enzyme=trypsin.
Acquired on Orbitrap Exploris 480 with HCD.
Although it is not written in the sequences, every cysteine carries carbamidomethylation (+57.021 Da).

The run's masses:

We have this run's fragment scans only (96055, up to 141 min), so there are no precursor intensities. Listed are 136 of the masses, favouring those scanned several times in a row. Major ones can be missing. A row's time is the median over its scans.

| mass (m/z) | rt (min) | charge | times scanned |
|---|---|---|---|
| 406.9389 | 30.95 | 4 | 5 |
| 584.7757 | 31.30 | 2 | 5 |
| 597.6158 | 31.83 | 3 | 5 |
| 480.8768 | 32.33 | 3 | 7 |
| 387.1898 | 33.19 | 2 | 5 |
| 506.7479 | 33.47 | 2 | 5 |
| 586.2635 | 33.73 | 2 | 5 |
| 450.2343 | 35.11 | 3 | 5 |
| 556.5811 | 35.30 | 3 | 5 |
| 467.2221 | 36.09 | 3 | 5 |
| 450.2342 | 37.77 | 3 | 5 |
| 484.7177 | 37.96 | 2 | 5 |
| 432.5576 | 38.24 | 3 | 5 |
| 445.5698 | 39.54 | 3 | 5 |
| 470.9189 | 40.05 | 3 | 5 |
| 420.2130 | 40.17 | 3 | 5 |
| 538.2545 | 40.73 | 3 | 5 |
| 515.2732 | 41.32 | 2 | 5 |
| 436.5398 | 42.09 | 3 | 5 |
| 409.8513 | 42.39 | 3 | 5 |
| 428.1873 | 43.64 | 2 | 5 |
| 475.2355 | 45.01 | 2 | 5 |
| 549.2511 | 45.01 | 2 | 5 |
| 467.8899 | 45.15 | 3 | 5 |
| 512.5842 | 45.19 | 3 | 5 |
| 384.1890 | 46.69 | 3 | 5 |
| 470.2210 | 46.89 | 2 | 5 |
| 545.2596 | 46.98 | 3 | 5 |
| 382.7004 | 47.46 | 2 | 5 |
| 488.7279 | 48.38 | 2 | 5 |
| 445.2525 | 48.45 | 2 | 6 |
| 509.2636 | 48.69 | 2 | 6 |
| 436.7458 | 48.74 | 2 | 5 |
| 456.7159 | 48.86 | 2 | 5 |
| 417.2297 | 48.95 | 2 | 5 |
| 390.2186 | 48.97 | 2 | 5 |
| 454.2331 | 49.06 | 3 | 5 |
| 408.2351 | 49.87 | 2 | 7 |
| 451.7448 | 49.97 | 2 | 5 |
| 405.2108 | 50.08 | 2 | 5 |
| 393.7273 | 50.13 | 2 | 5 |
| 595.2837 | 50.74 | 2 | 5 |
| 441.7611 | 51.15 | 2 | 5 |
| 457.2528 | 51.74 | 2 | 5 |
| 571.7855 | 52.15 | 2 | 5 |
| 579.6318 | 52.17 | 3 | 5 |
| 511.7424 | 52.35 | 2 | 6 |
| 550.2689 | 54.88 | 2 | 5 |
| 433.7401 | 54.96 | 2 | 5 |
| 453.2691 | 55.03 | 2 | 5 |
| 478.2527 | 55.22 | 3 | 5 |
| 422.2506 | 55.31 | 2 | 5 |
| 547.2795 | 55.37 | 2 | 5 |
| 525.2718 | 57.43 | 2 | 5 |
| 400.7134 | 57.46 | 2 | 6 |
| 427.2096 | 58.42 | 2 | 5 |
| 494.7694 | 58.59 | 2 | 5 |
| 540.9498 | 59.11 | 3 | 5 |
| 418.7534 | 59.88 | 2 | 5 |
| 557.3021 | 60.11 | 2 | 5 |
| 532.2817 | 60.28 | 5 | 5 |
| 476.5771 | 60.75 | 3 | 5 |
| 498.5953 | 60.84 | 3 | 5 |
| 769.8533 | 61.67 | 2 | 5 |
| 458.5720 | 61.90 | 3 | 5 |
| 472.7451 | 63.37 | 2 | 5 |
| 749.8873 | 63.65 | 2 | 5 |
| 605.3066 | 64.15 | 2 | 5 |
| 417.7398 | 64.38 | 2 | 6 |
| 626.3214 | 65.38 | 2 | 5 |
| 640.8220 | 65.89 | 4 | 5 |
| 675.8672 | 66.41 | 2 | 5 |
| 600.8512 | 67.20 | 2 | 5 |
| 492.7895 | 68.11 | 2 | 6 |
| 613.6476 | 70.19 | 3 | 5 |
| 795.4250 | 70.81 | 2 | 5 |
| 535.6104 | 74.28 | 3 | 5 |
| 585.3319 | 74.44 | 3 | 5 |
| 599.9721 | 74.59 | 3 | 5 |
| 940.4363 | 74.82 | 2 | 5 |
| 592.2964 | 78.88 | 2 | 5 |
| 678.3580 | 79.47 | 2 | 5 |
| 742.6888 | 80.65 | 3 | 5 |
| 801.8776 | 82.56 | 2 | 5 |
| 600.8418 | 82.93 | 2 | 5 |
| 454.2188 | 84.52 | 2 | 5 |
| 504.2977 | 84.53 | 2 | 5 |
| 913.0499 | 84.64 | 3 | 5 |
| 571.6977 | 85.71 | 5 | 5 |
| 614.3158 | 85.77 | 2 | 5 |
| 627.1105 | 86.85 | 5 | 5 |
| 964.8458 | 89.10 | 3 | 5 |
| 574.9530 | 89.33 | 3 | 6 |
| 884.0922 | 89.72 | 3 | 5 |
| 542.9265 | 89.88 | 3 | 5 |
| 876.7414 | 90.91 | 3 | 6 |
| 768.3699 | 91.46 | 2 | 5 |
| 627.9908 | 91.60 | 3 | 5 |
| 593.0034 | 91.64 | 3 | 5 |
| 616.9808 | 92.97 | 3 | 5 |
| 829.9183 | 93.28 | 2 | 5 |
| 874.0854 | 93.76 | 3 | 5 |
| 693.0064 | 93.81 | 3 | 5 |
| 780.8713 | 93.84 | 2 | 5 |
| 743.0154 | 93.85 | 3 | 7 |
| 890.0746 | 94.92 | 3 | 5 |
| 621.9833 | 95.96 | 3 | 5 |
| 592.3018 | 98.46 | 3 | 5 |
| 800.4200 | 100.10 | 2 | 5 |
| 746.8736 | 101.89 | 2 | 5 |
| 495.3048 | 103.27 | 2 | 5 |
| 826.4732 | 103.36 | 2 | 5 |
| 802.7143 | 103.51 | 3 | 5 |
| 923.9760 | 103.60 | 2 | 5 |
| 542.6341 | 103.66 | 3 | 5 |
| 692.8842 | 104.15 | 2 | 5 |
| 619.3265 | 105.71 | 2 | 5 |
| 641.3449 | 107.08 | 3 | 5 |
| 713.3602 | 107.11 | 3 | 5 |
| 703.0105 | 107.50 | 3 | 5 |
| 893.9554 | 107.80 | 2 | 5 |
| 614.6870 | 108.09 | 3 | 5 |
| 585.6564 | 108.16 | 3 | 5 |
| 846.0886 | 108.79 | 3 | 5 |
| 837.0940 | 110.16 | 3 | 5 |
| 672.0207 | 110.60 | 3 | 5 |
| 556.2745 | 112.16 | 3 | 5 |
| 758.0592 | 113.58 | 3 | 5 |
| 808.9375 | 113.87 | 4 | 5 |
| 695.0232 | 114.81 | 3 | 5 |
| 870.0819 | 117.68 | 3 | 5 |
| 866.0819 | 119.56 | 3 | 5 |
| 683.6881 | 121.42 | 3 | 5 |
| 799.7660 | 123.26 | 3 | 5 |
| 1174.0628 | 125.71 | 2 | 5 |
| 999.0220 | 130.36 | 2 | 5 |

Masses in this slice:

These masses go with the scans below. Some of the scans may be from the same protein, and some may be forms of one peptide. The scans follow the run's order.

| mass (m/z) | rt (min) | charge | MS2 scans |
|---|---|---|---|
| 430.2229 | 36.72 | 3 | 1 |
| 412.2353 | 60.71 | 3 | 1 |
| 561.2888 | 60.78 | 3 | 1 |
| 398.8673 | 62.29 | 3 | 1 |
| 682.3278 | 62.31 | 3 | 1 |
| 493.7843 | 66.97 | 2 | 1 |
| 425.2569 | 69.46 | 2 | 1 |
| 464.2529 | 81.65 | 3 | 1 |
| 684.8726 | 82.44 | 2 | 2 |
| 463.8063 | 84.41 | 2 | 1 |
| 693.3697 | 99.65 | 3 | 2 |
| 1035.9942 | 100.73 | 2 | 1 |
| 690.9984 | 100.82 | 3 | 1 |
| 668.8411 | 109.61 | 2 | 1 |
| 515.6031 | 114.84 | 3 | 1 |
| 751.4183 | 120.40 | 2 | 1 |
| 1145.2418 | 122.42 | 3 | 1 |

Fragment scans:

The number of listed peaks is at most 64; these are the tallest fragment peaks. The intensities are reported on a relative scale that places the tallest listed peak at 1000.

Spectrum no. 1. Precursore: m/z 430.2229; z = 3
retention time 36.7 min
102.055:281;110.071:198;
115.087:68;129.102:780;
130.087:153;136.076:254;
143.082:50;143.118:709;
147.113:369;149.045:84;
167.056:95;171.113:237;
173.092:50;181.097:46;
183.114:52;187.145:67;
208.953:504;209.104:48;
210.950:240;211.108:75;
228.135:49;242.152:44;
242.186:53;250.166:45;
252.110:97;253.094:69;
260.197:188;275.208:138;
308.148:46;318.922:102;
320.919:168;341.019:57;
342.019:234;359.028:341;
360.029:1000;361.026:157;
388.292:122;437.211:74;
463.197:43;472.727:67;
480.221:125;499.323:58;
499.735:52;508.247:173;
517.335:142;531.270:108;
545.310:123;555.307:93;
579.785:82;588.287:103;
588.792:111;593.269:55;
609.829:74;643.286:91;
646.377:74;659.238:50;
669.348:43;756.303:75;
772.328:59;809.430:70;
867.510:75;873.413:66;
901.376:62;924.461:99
Top hit: LNHDYEELKK
Conf.: confident, 99%
Alternative assignments: none in contention
Source protein: DNA 3'-5' helicase (RL0026, Q1MND1, Rhizobium johnstonii)
Peak annotations: Imm-E (102.055) | Imm-H (110.071) | y1-H2O (129.102) | y1-NH3 (130.087) | Imm-Y (136.076) | y1 (147.113) | b2-NH3 (211.108) | b2 (228.135) | y4-H2O++ (250.166) | y2 (275.208) | y3 (388.292) | b4-NH3 (463.197) | b4 (480.221) | y4-H2O (499.323) | y4 (517.335) | y8++ (531.270) | y9++ (588.287) | y9++ 13C (588.792) | b5 (643.286) | y5 (646.377) | b6 (772.328) | b7 (901.376) | y7 (924.461)

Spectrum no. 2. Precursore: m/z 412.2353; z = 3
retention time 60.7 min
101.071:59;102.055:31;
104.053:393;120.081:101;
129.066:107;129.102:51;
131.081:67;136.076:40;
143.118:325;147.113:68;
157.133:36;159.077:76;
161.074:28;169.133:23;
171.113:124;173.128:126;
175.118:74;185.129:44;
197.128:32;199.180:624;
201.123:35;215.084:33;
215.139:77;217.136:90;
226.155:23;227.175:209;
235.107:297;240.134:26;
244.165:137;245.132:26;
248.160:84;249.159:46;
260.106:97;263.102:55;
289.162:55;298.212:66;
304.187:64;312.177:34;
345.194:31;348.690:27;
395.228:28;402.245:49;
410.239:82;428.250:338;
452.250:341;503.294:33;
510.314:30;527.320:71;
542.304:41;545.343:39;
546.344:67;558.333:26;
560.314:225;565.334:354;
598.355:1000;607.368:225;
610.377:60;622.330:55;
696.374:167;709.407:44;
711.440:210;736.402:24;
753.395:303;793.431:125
Top hit: GLSALGEPVVHR
Conf.: fairly confident, 90%
Alternative assignments: none in contention
Source protein: DNA 3'-5' helicase (RL0026, Q1MND1, Rhizobium johnstonii)
Peak annotations: Imm-E (102.055) | a2 (143.118) | b2 (171.113) | y1 (175.118) | b3-H2O (240.134) | y5++ (304.187) | y2 (312.177) | y4 (510.314) | y5 (607.368) | y6 (736.402) | y7 (793.431)
Likely co-fragmented peptide: AGMIGFTK (2+, m/z 412.72): b2 (129.066) | y1 (147.113) | y2 (248.160) | b3 (260.106) | y3 (395.228) | y4 (452.250) | y5 (565.334) | y6 (696.374) | y7 (753.395)

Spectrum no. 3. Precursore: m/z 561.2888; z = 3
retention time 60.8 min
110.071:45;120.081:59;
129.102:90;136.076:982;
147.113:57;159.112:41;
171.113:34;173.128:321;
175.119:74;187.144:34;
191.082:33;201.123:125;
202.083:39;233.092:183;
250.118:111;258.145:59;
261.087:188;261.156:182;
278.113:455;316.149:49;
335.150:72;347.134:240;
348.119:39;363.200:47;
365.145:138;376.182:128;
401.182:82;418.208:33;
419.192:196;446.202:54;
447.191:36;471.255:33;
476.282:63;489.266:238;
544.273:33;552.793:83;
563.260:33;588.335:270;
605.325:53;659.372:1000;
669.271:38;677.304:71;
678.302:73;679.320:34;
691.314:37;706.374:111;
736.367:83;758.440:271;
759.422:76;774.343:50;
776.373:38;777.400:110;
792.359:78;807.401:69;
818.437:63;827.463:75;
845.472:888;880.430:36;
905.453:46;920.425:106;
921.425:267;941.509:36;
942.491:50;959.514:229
Top hit: YRNEGATLATEITSR
Conf.: confident, 99%
Alternative assignments: none in contention
Source protein: TIGR02301 family protein (RL1528, Q1MJ37, Rhizobium johnstonii)
Peak annotations: Imm-Y (136.076) | y1 (175.119) | y3 (363.200) | y4 (476.282) | b4 (563.260) | y5 (605.325) | b6 (691.314) | y6 (706.374) | b7-H2O (774.343) | y7 (777.400) | b7 (792.359) | b8 (905.453)
Likely co-fragmented peptide: YNSVAVLDGGK (2+, m/z 561.80): y1 (147.113) | y3 (261.156) | b2 (278.113) | b3 (365.145) | y4 (376.182) | y5 (489.266) | y6 (588.335) | y7 (659.372) | y8 (758.440) | y9 (845.472) | y10 (959.514)

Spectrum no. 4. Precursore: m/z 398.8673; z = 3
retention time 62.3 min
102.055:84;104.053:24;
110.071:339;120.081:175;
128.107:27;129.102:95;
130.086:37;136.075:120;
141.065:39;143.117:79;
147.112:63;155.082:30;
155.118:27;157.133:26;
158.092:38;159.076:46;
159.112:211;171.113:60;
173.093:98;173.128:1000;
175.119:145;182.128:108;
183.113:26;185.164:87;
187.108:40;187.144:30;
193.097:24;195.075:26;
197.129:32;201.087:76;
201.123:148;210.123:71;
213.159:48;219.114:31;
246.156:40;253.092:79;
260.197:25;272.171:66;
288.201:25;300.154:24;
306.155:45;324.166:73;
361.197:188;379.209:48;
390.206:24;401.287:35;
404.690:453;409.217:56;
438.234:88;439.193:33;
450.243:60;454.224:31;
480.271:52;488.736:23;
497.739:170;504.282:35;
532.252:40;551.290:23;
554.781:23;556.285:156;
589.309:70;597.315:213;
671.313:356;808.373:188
Top hit: SLSVHDFYAR
Conf.: confident, 99%
Alternative assignments: none in contention
Source protein: DNA 3'-5' helicase (RL0026, Q1MND1, Rhizobium johnstonii)
Peak annotations: Imm-H (110.071) | Imm-F (120.081) | Imm-Y (136.075) | y1-NH3 (158.092) | int SV-CO (159.112) | a2 (173.128) | y1 (175.119) | b2-H2O (183.113) | int SV (187.108) | b2 (201.123) | y2 (246.156) | int HD (253.092) | int SVH-H2O (306.155) | int SVH (324.166) | y6++ (404.690) | y3 (409.217) | int SVHD (439.193) | y7++ (454.224) | y8-H2O++ (488.736) | y8++ (497.739) | y4 (556.285) | y5 (671.313) | y6 (808.373)

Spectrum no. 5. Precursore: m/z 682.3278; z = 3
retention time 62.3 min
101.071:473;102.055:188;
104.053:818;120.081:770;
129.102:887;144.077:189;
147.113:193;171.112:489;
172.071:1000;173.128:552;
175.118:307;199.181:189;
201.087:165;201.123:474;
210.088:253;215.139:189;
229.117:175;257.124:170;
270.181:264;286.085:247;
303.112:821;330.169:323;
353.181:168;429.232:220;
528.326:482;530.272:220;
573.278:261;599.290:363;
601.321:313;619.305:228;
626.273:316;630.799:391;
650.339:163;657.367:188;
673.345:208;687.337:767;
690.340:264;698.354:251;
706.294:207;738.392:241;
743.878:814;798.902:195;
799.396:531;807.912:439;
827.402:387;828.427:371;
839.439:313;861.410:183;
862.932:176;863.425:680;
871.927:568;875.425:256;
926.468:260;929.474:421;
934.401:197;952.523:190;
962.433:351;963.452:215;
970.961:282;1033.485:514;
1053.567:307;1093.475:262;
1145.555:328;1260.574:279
Top hit: NGMQQLLDSETGNEPQRK
Conf.: confident, 99%
Alternative assignments: none in contention
Source protein: TIGR02301 family protein (RL1528, Q1MJ37, Rhizobium johnstonii)
Peak annotations: Imm-Q (101.071) | Imm-E (102.055) | Imm-M (104.053) | y1-H2O (129.102) | a2 (144.077) | y1 (147.113) | b2 (172.071) | int LD-CO (201.123) | int LD (229.117) | int QQ (257.124) | b3-NH3 (286.085) | b3 (303.112) | int LLDS (429.232) | y4 (528.326) | y10++ (573.278) | y11++ (630.799) | y5 (657.367) | y12++ (687.337) | y13++ (743.878) | y14-H2O++ (798.902) | y14-NH3++ (799.396) | y14++ (807.912) | y7 (828.427) | y15-H2O++ (862.932) | y15-NH3++ (863.425) | y15++ (871.927) | y8 (929.474) | y10 (1145.555) | y11 (1260.574)

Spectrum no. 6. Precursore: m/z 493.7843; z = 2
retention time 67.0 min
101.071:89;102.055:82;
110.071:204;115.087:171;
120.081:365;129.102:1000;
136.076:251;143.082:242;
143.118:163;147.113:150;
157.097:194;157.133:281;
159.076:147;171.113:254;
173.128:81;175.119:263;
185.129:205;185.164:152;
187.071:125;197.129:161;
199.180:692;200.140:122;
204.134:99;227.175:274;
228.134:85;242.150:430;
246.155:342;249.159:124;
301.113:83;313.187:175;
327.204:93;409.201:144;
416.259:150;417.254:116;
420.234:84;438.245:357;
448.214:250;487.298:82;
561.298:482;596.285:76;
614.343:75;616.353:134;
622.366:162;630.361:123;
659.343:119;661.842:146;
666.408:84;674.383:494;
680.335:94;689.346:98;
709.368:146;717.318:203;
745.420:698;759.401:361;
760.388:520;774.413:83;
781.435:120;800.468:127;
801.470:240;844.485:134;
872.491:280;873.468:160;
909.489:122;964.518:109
Top hit: AAVALLSDAR
Conf.: confident, 99%
Alternative assignments: none in contention
Source protein: DNA 3'-5' helicase (RL0026, Q1MND1, Rhizobium johnstonii)
Peak annotations: a2 (115.087) | b2 (143.082) | y1 (175.119) | b3 (242.150) | y2 (246.155) | b4 (313.187) | y4 (448.214) | y5 (561.298) | y6 (674.383) | y7 (745.420) | y8 (844.485)

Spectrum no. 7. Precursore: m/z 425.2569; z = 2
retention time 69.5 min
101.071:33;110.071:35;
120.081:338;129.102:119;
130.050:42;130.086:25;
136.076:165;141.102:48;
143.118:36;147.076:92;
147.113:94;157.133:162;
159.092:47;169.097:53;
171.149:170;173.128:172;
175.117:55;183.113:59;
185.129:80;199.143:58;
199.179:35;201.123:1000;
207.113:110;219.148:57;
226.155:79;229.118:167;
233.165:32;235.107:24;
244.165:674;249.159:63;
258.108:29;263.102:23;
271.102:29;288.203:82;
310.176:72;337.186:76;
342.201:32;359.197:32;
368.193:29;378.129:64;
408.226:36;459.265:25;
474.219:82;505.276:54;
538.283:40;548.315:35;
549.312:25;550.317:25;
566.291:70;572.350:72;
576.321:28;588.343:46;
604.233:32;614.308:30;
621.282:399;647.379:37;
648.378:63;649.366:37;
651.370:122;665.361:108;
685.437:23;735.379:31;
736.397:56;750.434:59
Top hit: VVILDYK
Conf.: leaning, 80%
Alternative assignments: none in contention
Source protein: DNA 3'-5' helicase (RL0026, Q1MND1, Rhizobium johnstonii), if the peptide is right
Peak annotations: y1-H2O (129.102) | y1-NH3 (130.086) | Imm-Y (136.076) | y1 (147.113) | a2 (171.149) | b2 (199.143) | y2 (310.176) | y4 (538.283) | y5 (651.370) | y6 (750.434)

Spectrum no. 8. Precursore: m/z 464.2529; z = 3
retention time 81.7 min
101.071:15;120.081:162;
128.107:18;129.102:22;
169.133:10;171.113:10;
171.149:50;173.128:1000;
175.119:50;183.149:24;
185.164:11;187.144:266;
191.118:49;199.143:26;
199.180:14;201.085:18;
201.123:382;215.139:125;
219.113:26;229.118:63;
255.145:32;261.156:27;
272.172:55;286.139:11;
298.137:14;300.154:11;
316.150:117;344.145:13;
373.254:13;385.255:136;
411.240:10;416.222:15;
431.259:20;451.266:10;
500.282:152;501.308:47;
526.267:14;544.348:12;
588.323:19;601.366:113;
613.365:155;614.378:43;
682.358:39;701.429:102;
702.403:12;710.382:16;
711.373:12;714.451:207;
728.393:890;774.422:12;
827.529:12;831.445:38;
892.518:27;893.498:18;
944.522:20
Top hit: FAEVLGSVHYLR
Conf.: fairly confident, 90%
Alternative assignments: none in contention
Source protein: TIGR02301 family protein (RL1528, Q1MJ37, Rhizobium johnstonii)
Peak annotations: Imm-F (120.081) | y1 (175.119) | a2 (191.118) | b2 (219.113) | y7++ (416.222) | y3 (451.266) | y4 (588.323) | y6 (774.422) | y7 (831.445) | y8 (944.522)
Likely co-fragmented peptide: SIDLDLPR (2+, m/z 464.76): b2 (201.123) | y2 (272.172) | b3 (316.150) | y3 (385.255) | y4 (500.282) | y5 (613.365) | y6 (728.393)

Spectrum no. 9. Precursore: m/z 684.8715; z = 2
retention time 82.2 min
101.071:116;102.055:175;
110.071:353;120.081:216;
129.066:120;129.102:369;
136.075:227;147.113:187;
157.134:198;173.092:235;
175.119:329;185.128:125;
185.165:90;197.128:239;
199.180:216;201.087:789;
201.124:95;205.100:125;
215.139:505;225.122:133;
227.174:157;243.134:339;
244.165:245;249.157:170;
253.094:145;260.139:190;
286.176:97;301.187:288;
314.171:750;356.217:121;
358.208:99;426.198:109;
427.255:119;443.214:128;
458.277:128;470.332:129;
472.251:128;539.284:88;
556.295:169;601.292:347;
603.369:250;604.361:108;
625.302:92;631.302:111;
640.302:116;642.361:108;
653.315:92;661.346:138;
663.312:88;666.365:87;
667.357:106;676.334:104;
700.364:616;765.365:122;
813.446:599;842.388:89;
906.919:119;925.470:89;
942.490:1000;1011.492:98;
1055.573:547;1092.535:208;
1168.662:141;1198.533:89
Top hit: AEIIEIVENNPK
Conf.: confident, 99%
Alternative assignments: none in contention
Source protein: Probable RNA 2'-phosphotransferase (kptA, Q1MG28, Rhizobium johnstonii)
Peak annotations: Imm-E (102.055) | y1-H2O (129.102) | y1 (147.113) | a2 (173.092) | int II-CO (199.180) | b2 (201.087) | int EI-CO (215.139) | int EI-H2O (225.122) | int II (227.174) | int EI (243.134) | y2 (244.165) | a3 (286.176) | b3 (314.171) | int EII (356.217) | y3 (358.208) | b4 (427.255) | y4 (472.251) | b5 (556.295) | y5 (601.292) | y6 (700.364) | y7 (813.446) | y8-NH3 (925.470) | y8 (942.490) | y9 (1055.573) | y10 (1168.662)

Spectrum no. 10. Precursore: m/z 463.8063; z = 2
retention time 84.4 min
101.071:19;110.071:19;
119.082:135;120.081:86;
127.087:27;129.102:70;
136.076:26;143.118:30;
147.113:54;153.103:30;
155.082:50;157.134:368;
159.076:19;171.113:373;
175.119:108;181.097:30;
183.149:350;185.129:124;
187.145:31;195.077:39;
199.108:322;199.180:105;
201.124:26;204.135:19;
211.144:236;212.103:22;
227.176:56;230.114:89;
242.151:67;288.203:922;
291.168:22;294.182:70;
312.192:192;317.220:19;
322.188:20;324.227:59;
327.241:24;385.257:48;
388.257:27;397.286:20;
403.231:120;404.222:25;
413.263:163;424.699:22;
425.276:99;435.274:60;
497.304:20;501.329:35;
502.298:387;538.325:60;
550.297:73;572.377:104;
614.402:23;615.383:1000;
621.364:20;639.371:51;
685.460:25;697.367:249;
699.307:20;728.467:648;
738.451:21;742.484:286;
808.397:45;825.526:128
Top hit: ALGLALAAVK
Conf.: leaning, 75%
Alternative assignments: none in contention
Source protein: DNA 3'-5' helicase (RL0026, Q1MND1, Rhizobium johnstonii), if the peptide is right
Peak annotations: y1-H2O (129.102) | y1 (147.113) | a2 (157.134) | b2 (185.129) | b3 (242.151) | y3 (317.220) | y4 (388.257) | y6 (572.377) | y7 (685.460) | y8 (742.484)
Likely co-fragmented peptide: TPILVDLR (2+, m/z 463.79): y1 (175.119) | b2 (199.108) | y2 (288.203) | b3 (312.192) | y3 (403.231) | b4 (425.276) | y4 (502.298) | y5 (615.383) | b6 (639.371) | y6 (728.467) | y7 (825.526)

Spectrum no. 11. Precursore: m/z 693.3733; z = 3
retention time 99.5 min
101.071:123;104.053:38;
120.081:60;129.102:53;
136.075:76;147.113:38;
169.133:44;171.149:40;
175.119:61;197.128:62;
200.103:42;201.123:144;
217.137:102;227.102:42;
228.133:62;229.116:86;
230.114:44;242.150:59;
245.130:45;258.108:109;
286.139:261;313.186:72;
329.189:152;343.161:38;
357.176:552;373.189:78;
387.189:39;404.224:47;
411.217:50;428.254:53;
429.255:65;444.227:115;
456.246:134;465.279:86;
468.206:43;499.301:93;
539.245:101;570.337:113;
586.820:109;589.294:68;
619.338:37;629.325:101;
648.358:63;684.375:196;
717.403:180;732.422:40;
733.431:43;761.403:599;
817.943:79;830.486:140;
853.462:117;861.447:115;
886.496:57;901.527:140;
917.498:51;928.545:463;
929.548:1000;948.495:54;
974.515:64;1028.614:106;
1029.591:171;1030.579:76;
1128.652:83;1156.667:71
Top hit: MLQALPEIPLAERPDAASR
Conf.: fairly confident, 90%
Alternative assignments: none in contention
Source protein: DNA 3'-5' helicase (RL0026, Q1MND1, Rhizobium johnstonii)
Peak annotations: Imm-Q (101.071) | Imm-M (104.053) | y1 (175.119) | a2 (217.137) | b2 (245.130) | b3 (373.189) | y4 (404.224) | b4 (444.227) | y12++ (648.358) | y14++ (761.403) | y15++ (817.943) | y16++ (853.462) | y17++ (917.498)
Likely co-fragmented peptide: DLGAVPVITSGNLK (2+, m/z 692.40): y1 (147.113) | b2 (229.116) | b3 (286.139) | b4 (357.176) | b5 (456.246) | y6 (619.338) | y7 (732.422) | y9 (928.545)

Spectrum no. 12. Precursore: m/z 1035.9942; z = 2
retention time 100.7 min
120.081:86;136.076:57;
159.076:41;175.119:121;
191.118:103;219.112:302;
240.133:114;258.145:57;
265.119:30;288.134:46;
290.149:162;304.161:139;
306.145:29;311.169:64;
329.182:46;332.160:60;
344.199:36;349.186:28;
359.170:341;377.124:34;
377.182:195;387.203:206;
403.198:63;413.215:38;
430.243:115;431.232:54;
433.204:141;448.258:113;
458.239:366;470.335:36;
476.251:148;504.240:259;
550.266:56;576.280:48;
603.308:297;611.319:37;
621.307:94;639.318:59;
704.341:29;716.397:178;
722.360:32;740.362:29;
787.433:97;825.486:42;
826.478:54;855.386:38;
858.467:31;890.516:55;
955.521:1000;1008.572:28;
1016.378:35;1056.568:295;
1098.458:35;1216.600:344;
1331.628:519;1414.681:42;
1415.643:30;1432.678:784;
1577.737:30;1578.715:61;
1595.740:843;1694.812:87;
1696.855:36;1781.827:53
Top hit: AFASVYTDCTPAAIVAEER
Conf.: confident, 99%
Alternative assignments: none in contention
Source protein: TIGR02301 family protein (RL1528, Q1MJ37, Rhizobium johnstonii)
Peak annotations: Imm-F (120.081) | Imm-Y (136.076) | int AS (159.076) | y1 (175.119) | a2 (191.118) | b2 (219.112) | int PAA (240.133) | int ASV (258.145) | int YT (265.119) | int FAS-H2O (288.134) | b3 (290.149) | y2 (304.161) | int FAS (306.145) | a4 (349.186) | b4-H2O (359.170) | b4 (377.182) | y3 (433.204) | a5 (448.258) | b5-H2O (458.239) | b5 (476.251) | y4 (504.240) | y5 (603.308) | a6 (611.319) | b6-H2O (621.307) | b6 (639.318) | y6 (716.397) | b7-H2O (722.360) | b7 (740.362) | y7 (787.433) | b8 (855.386) | y8 (858.467) | y9 (955.521) | y10 (1056.568) | b10-H2O (1098.458) | y11 (1216.600) | y12 (1331.628) | y13-H2O (1414.681) | y13-NH3 (1415.643) | y13 (1432.678) | y14-H2O (1577.737) | y14-NH3 (1578.715) | y14 (1595.740) | y15 (1694.812) | y16 (1781.827)

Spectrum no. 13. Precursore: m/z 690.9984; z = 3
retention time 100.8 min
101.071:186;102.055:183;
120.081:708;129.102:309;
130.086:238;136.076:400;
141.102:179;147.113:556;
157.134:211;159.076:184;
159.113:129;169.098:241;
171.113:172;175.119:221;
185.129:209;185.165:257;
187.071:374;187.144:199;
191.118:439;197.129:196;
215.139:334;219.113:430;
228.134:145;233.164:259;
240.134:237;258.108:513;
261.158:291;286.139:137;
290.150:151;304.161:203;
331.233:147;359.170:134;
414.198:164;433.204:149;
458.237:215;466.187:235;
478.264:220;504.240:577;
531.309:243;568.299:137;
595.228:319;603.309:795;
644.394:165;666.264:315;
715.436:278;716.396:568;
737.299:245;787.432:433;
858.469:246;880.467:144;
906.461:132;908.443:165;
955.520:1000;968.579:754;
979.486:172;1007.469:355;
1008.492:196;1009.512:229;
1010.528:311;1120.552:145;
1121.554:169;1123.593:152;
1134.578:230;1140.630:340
Same neutral mass as scan 12, at another charge and at about the same time. Shared peaks include that scan's y2, y3, y4, y5, y6, y7, y8 and y9.
Top hit: AFASVYTDCTPAAIVAEER
Conf.: confident, 99%
Alternative assignments: none in contention
Source protein: TIGR02301 family protein (RL1528, Q1MJ37, Rhizobium johnstonii)
Peak annotations: Imm-E (102.055) | Imm-F (120.081) | Imm-Y (136.076) | y1 (175.119) | a2 (191.118) | b2 (219.113) | int PAA (240.134) | b3 (290.150) | y2 (304.161) | b4-H2O (359.170) | y3 (433.204) | b5-H2O (458.237) | y9++ (478.264) | y4 (504.240) | y5 (603.309) | y6 (716.396) | y7 (787.432) | y8 (858.469) | y9 (955.520)

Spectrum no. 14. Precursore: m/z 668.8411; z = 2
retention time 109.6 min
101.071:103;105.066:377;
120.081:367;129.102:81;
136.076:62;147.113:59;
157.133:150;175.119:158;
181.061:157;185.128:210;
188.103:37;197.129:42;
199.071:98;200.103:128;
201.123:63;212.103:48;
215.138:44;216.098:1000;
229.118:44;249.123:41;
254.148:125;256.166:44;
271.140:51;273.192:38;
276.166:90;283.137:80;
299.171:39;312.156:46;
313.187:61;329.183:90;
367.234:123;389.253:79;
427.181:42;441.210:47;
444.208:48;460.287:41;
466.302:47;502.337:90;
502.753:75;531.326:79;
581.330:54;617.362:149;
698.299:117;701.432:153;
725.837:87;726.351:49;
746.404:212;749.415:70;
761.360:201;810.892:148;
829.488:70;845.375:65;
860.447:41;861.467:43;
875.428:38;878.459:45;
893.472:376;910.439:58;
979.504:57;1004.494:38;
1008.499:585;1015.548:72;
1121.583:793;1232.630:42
Top hit: SQLDFEDLITR
Conf.: confident, 99%
Alternative assignments: none in contention
Source protein: DNA 3'-5' helicase (RL0026, Q1MND1, Rhizobium johnstonii)
Peak annotations: Imm-Q (101.071) | Imm-F (120.081) | y1 (175.119) | a2 (188.103) | int IT-H2O (197.129) | b2-NH3 (199.071) | int LD-CO (201.123) | int IT (215.138) | b2 (216.098) | int LD (229.118) | y2 (276.166) | b3-NH3 (312.156) | b3 (329.183) | y3 (389.253) | b4-NH3 (427.181) | b4 (444.208) | y4 (502.337) | y5 (617.362) | y6 (746.404) | y7 (893.472) | y8 (1008.499) | y9 (1121.583)
Likely co-fragmented peptide: HFNANNFFDAQGLAALTR (3+, m/z 669.67): y4 (460.287) | y5 (531.326) | b6 (698.299) | y7 (701.432) | y8 (829.488) | y10 (1015.548)

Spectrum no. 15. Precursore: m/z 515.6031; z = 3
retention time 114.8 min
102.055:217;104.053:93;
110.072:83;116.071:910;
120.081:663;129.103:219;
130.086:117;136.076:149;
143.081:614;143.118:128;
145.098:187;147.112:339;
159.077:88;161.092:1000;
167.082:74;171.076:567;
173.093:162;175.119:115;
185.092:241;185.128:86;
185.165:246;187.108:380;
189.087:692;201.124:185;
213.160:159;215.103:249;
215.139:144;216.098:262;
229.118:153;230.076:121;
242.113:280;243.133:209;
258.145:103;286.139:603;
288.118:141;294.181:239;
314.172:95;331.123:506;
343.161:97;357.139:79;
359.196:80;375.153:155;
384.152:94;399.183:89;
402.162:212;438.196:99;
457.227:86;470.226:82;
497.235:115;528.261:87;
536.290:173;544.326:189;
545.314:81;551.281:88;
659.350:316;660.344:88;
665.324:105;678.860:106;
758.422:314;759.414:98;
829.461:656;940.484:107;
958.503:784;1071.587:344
Top hit: STADVLEAVDHIFK
Conf.: confident, 99%
Alternative assignments: none in contention
Source protein: DNA 3'-5' helicase (RL0026, Q1MND1, Rhizobium johnstonii)
Peak annotations: Imm-E (102.055) | Imm-H (110.072) | Imm-F (120.081) | y1-H2O (129.103) | y1-NH3 (130.086) | int TA-CO (145.098) | y1 (147.112) | a2 (161.092) | b2-H2O (171.076) | int TA (173.093) | int VL-CO (185.165) | int DV-CO (187.108) | b2 (189.087) | int VL (213.160) | int DV (215.103) | int LE-CO (215.139) | b3-H2O (242.113) | int LE (243.133) | int ADV (286.139) | int TAD (288.118) | y2 (294.181) | int LEA (314.172) | b4-H2O (357.139) | b4 (375.153) | int DVLE (457.227) | y9++ (536.290) | y4 (544.326) | y5 (659.350) | y12++ (678.860) | y6 (758.422) | y7 (829.461) | y8-H2O (940.484) | y8 (958.503) | y9 (1071.587)

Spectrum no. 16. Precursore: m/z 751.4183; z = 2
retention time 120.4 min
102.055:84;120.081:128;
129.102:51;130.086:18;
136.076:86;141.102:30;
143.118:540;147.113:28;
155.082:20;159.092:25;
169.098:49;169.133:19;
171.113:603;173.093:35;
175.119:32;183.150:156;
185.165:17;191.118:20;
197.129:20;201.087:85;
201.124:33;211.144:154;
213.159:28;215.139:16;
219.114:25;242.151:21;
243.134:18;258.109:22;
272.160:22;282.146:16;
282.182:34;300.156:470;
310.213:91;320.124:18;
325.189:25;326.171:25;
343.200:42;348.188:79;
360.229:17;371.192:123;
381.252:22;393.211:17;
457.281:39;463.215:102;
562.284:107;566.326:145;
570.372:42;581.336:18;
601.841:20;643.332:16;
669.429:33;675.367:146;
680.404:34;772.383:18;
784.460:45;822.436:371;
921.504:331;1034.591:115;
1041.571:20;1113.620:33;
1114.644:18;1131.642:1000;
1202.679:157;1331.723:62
Top hit: GLEAPIVFLVDGGSK
Conf.: confident, 99%
Alternative assignments: none in contention
Source protein: DNA 3'-5' helicase (RL0026, Q1MND1, Rhizobium johnstonii)
Peak annotations: Imm-E (102.055) | Imm-F (120.081) | y1-H2O (129.102) | y1-NH3 (130.086) | int AP-CO (141.102) | a2 (143.118) | y1 (147.113) | int AP (169.098) | b2 (171.113) | int EA-CO (173.093) | int PI-CO (183.150) | int IV-CO (185.165) | int EA (201.087) | int PI (211.144) | int IV (213.159) | int LE-CO (215.139) | int LE (243.134) | a3 (272.160) | b3-H2O (282.146) | int API (282.182) | b3 (300.156) | int PIV (310.213) | a4 (343.200) | y4 (348.188) | int IVF (360.229) | b4 (371.192) | int APIV (381.252) | int PIVF (457.281) | y5 (463.215) | y6 (562.284) | y11++ (566.326) | b6 (581.336) | y12++ (601.841) | int PIVFLV (669.429) | y7 (675.367) | b7 (680.404) | y8 (822.436) | y9 (921.504) | y10 (1034.591) | y11 (1131.642) | y12 (1202.679) | y13 (1331.723)

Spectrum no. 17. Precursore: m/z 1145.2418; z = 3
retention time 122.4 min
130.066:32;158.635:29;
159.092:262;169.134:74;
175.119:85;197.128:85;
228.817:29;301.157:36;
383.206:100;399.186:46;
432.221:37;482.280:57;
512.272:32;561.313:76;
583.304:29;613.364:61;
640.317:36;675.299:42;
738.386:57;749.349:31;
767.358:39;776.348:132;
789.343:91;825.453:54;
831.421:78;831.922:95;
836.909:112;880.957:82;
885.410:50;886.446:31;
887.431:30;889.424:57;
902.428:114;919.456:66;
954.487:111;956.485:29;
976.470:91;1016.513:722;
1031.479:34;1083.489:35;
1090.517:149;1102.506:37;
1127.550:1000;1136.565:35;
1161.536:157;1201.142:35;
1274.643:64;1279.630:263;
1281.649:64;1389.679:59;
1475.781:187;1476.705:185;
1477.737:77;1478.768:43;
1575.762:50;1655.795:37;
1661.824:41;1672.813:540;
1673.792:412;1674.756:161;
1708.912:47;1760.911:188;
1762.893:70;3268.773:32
Top hit: LIETRPDEPPMPVWVPVSDLANSLTQDDAAR picked at isotope +1
Conf.: confident, 99%
Alternative assignments: none in contention
Source protein: DNA 3'-5' helicase (RL0026, Q1MND1, Rhizobium johnstonii)
Peak annotations: Imm-W (159.092) | int PV-CO (169.134) | y1 (175.119) | int PV (197.128) | int PVW (383.206) | int PVSD (399.186) | y4 (432.221) | int PVWV (482.280) | int PVSDL (512.272) | int PVSDLA (583.304) | b5 (613.364) | b11++ (640.317) | y6 (675.299) | b13++ (738.386) | y7 (776.348) | b7 (825.453) | b14++ (831.421) | b14++ 13C (831.922) | y16++ (836.909) | b15++ (880.957) | y17++ (886.446) | y8 (889.424) | b8 (954.487) | y9 (976.470) | y10 (1090.517) | b20++ (1136.565) | y11 (1161.536) | y12 (1274.643) | b11 (1279.630) | y13 (1389.679) | b13 (1475.781) | y14 (1476.705) | y15 (1575.762) | y16-NH3 (1655.795) | b14 (1661.824) | y16 (1672.813) | b15 (1760.911)

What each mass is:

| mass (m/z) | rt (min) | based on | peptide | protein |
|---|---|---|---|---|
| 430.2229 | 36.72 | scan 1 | LNHDYEELKK | DNA 3'-5' helicase (Q1MND1) |
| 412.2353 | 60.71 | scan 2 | GLSALGEPVVHR | DNA 3'-5' helicase (Q1MND1) |
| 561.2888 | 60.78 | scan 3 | YRNEGATLATEITSR | TIGR02301 family protein (Q1MJ37) |
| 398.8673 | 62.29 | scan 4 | SLSVHDFYAR | DNA 3'-5' helicase (Q1MND1) |
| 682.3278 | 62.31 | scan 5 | NGMQQLLDSETGNEPQRK | TIGR02301 family protein (Q1MJ37) |
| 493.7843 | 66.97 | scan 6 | AAVALLSDAR | DNA 3'-5' helicase (Q1MND1) |
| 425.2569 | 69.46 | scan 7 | VVILDYK (uncertain) | DNA 3'-5' helicase (Q1MND1), if the peptide is right |
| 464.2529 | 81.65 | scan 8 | FAEVLGSVHYLR | TIGR02301 family protein (Q1MJ37) |
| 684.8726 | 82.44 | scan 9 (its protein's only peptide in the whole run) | AEIIEIVENNPK | kptA (rests on one peptide) |
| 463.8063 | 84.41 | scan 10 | ALGLALAAVK (uncertain) | DNA 3'-5' helicase (Q1MND1), if the peptide is right |
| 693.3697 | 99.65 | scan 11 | MLQALPEIPLAERPDAASR | DNA 3'-5' helicase (Q1MND1) |
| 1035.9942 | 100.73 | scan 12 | AFASVYTDCTPAAIVAEER | TIGR02301 family protein (Q1MJ37) |
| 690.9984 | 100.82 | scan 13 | AFASVYTDCTPAAIVAEER | TIGR02301 family protein (Q1MJ37) |
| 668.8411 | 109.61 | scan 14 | SQLDFEDLITR | DNA 3'-5' helicase (Q1MND1) |
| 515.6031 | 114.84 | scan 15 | STADVLEAVDHIFK | DNA 3'-5' helicase (Q1MND1) |
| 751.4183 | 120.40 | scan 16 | GLEAPIVFLVDGGSK | DNA 3'-5' helicase (Q1MND1) |
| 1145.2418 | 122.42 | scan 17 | LIETRPDEPPMPVWVPVSDLANSLTQDDAAR picked at isotope +1 | DNA 3'-5' helicase (Q1MND1) |

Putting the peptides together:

- Scans 1, 2, 4, 6, 11, 14, 15, 16 and 17: 9 peptides of DNA 3'-5' helicase (RL0026, Q1MND1, Rhizobium johnstonii). These scans cover residues 164-173, 369-378, 381-391, 502-515, 522-533, 726-735, 811-825, 837-867 and 1022-1040 of its 1183 residues. Scans 7 and 10 may belong here too.
- Scans 3, 5, 8, 12 and 13: 4 peptides of TIGR02301 family protein (RL1528, Q1MJ37, Rhizobium johnstonii). These scans cover residues 57-68, 81-98 and 111-144 of its 147 residues.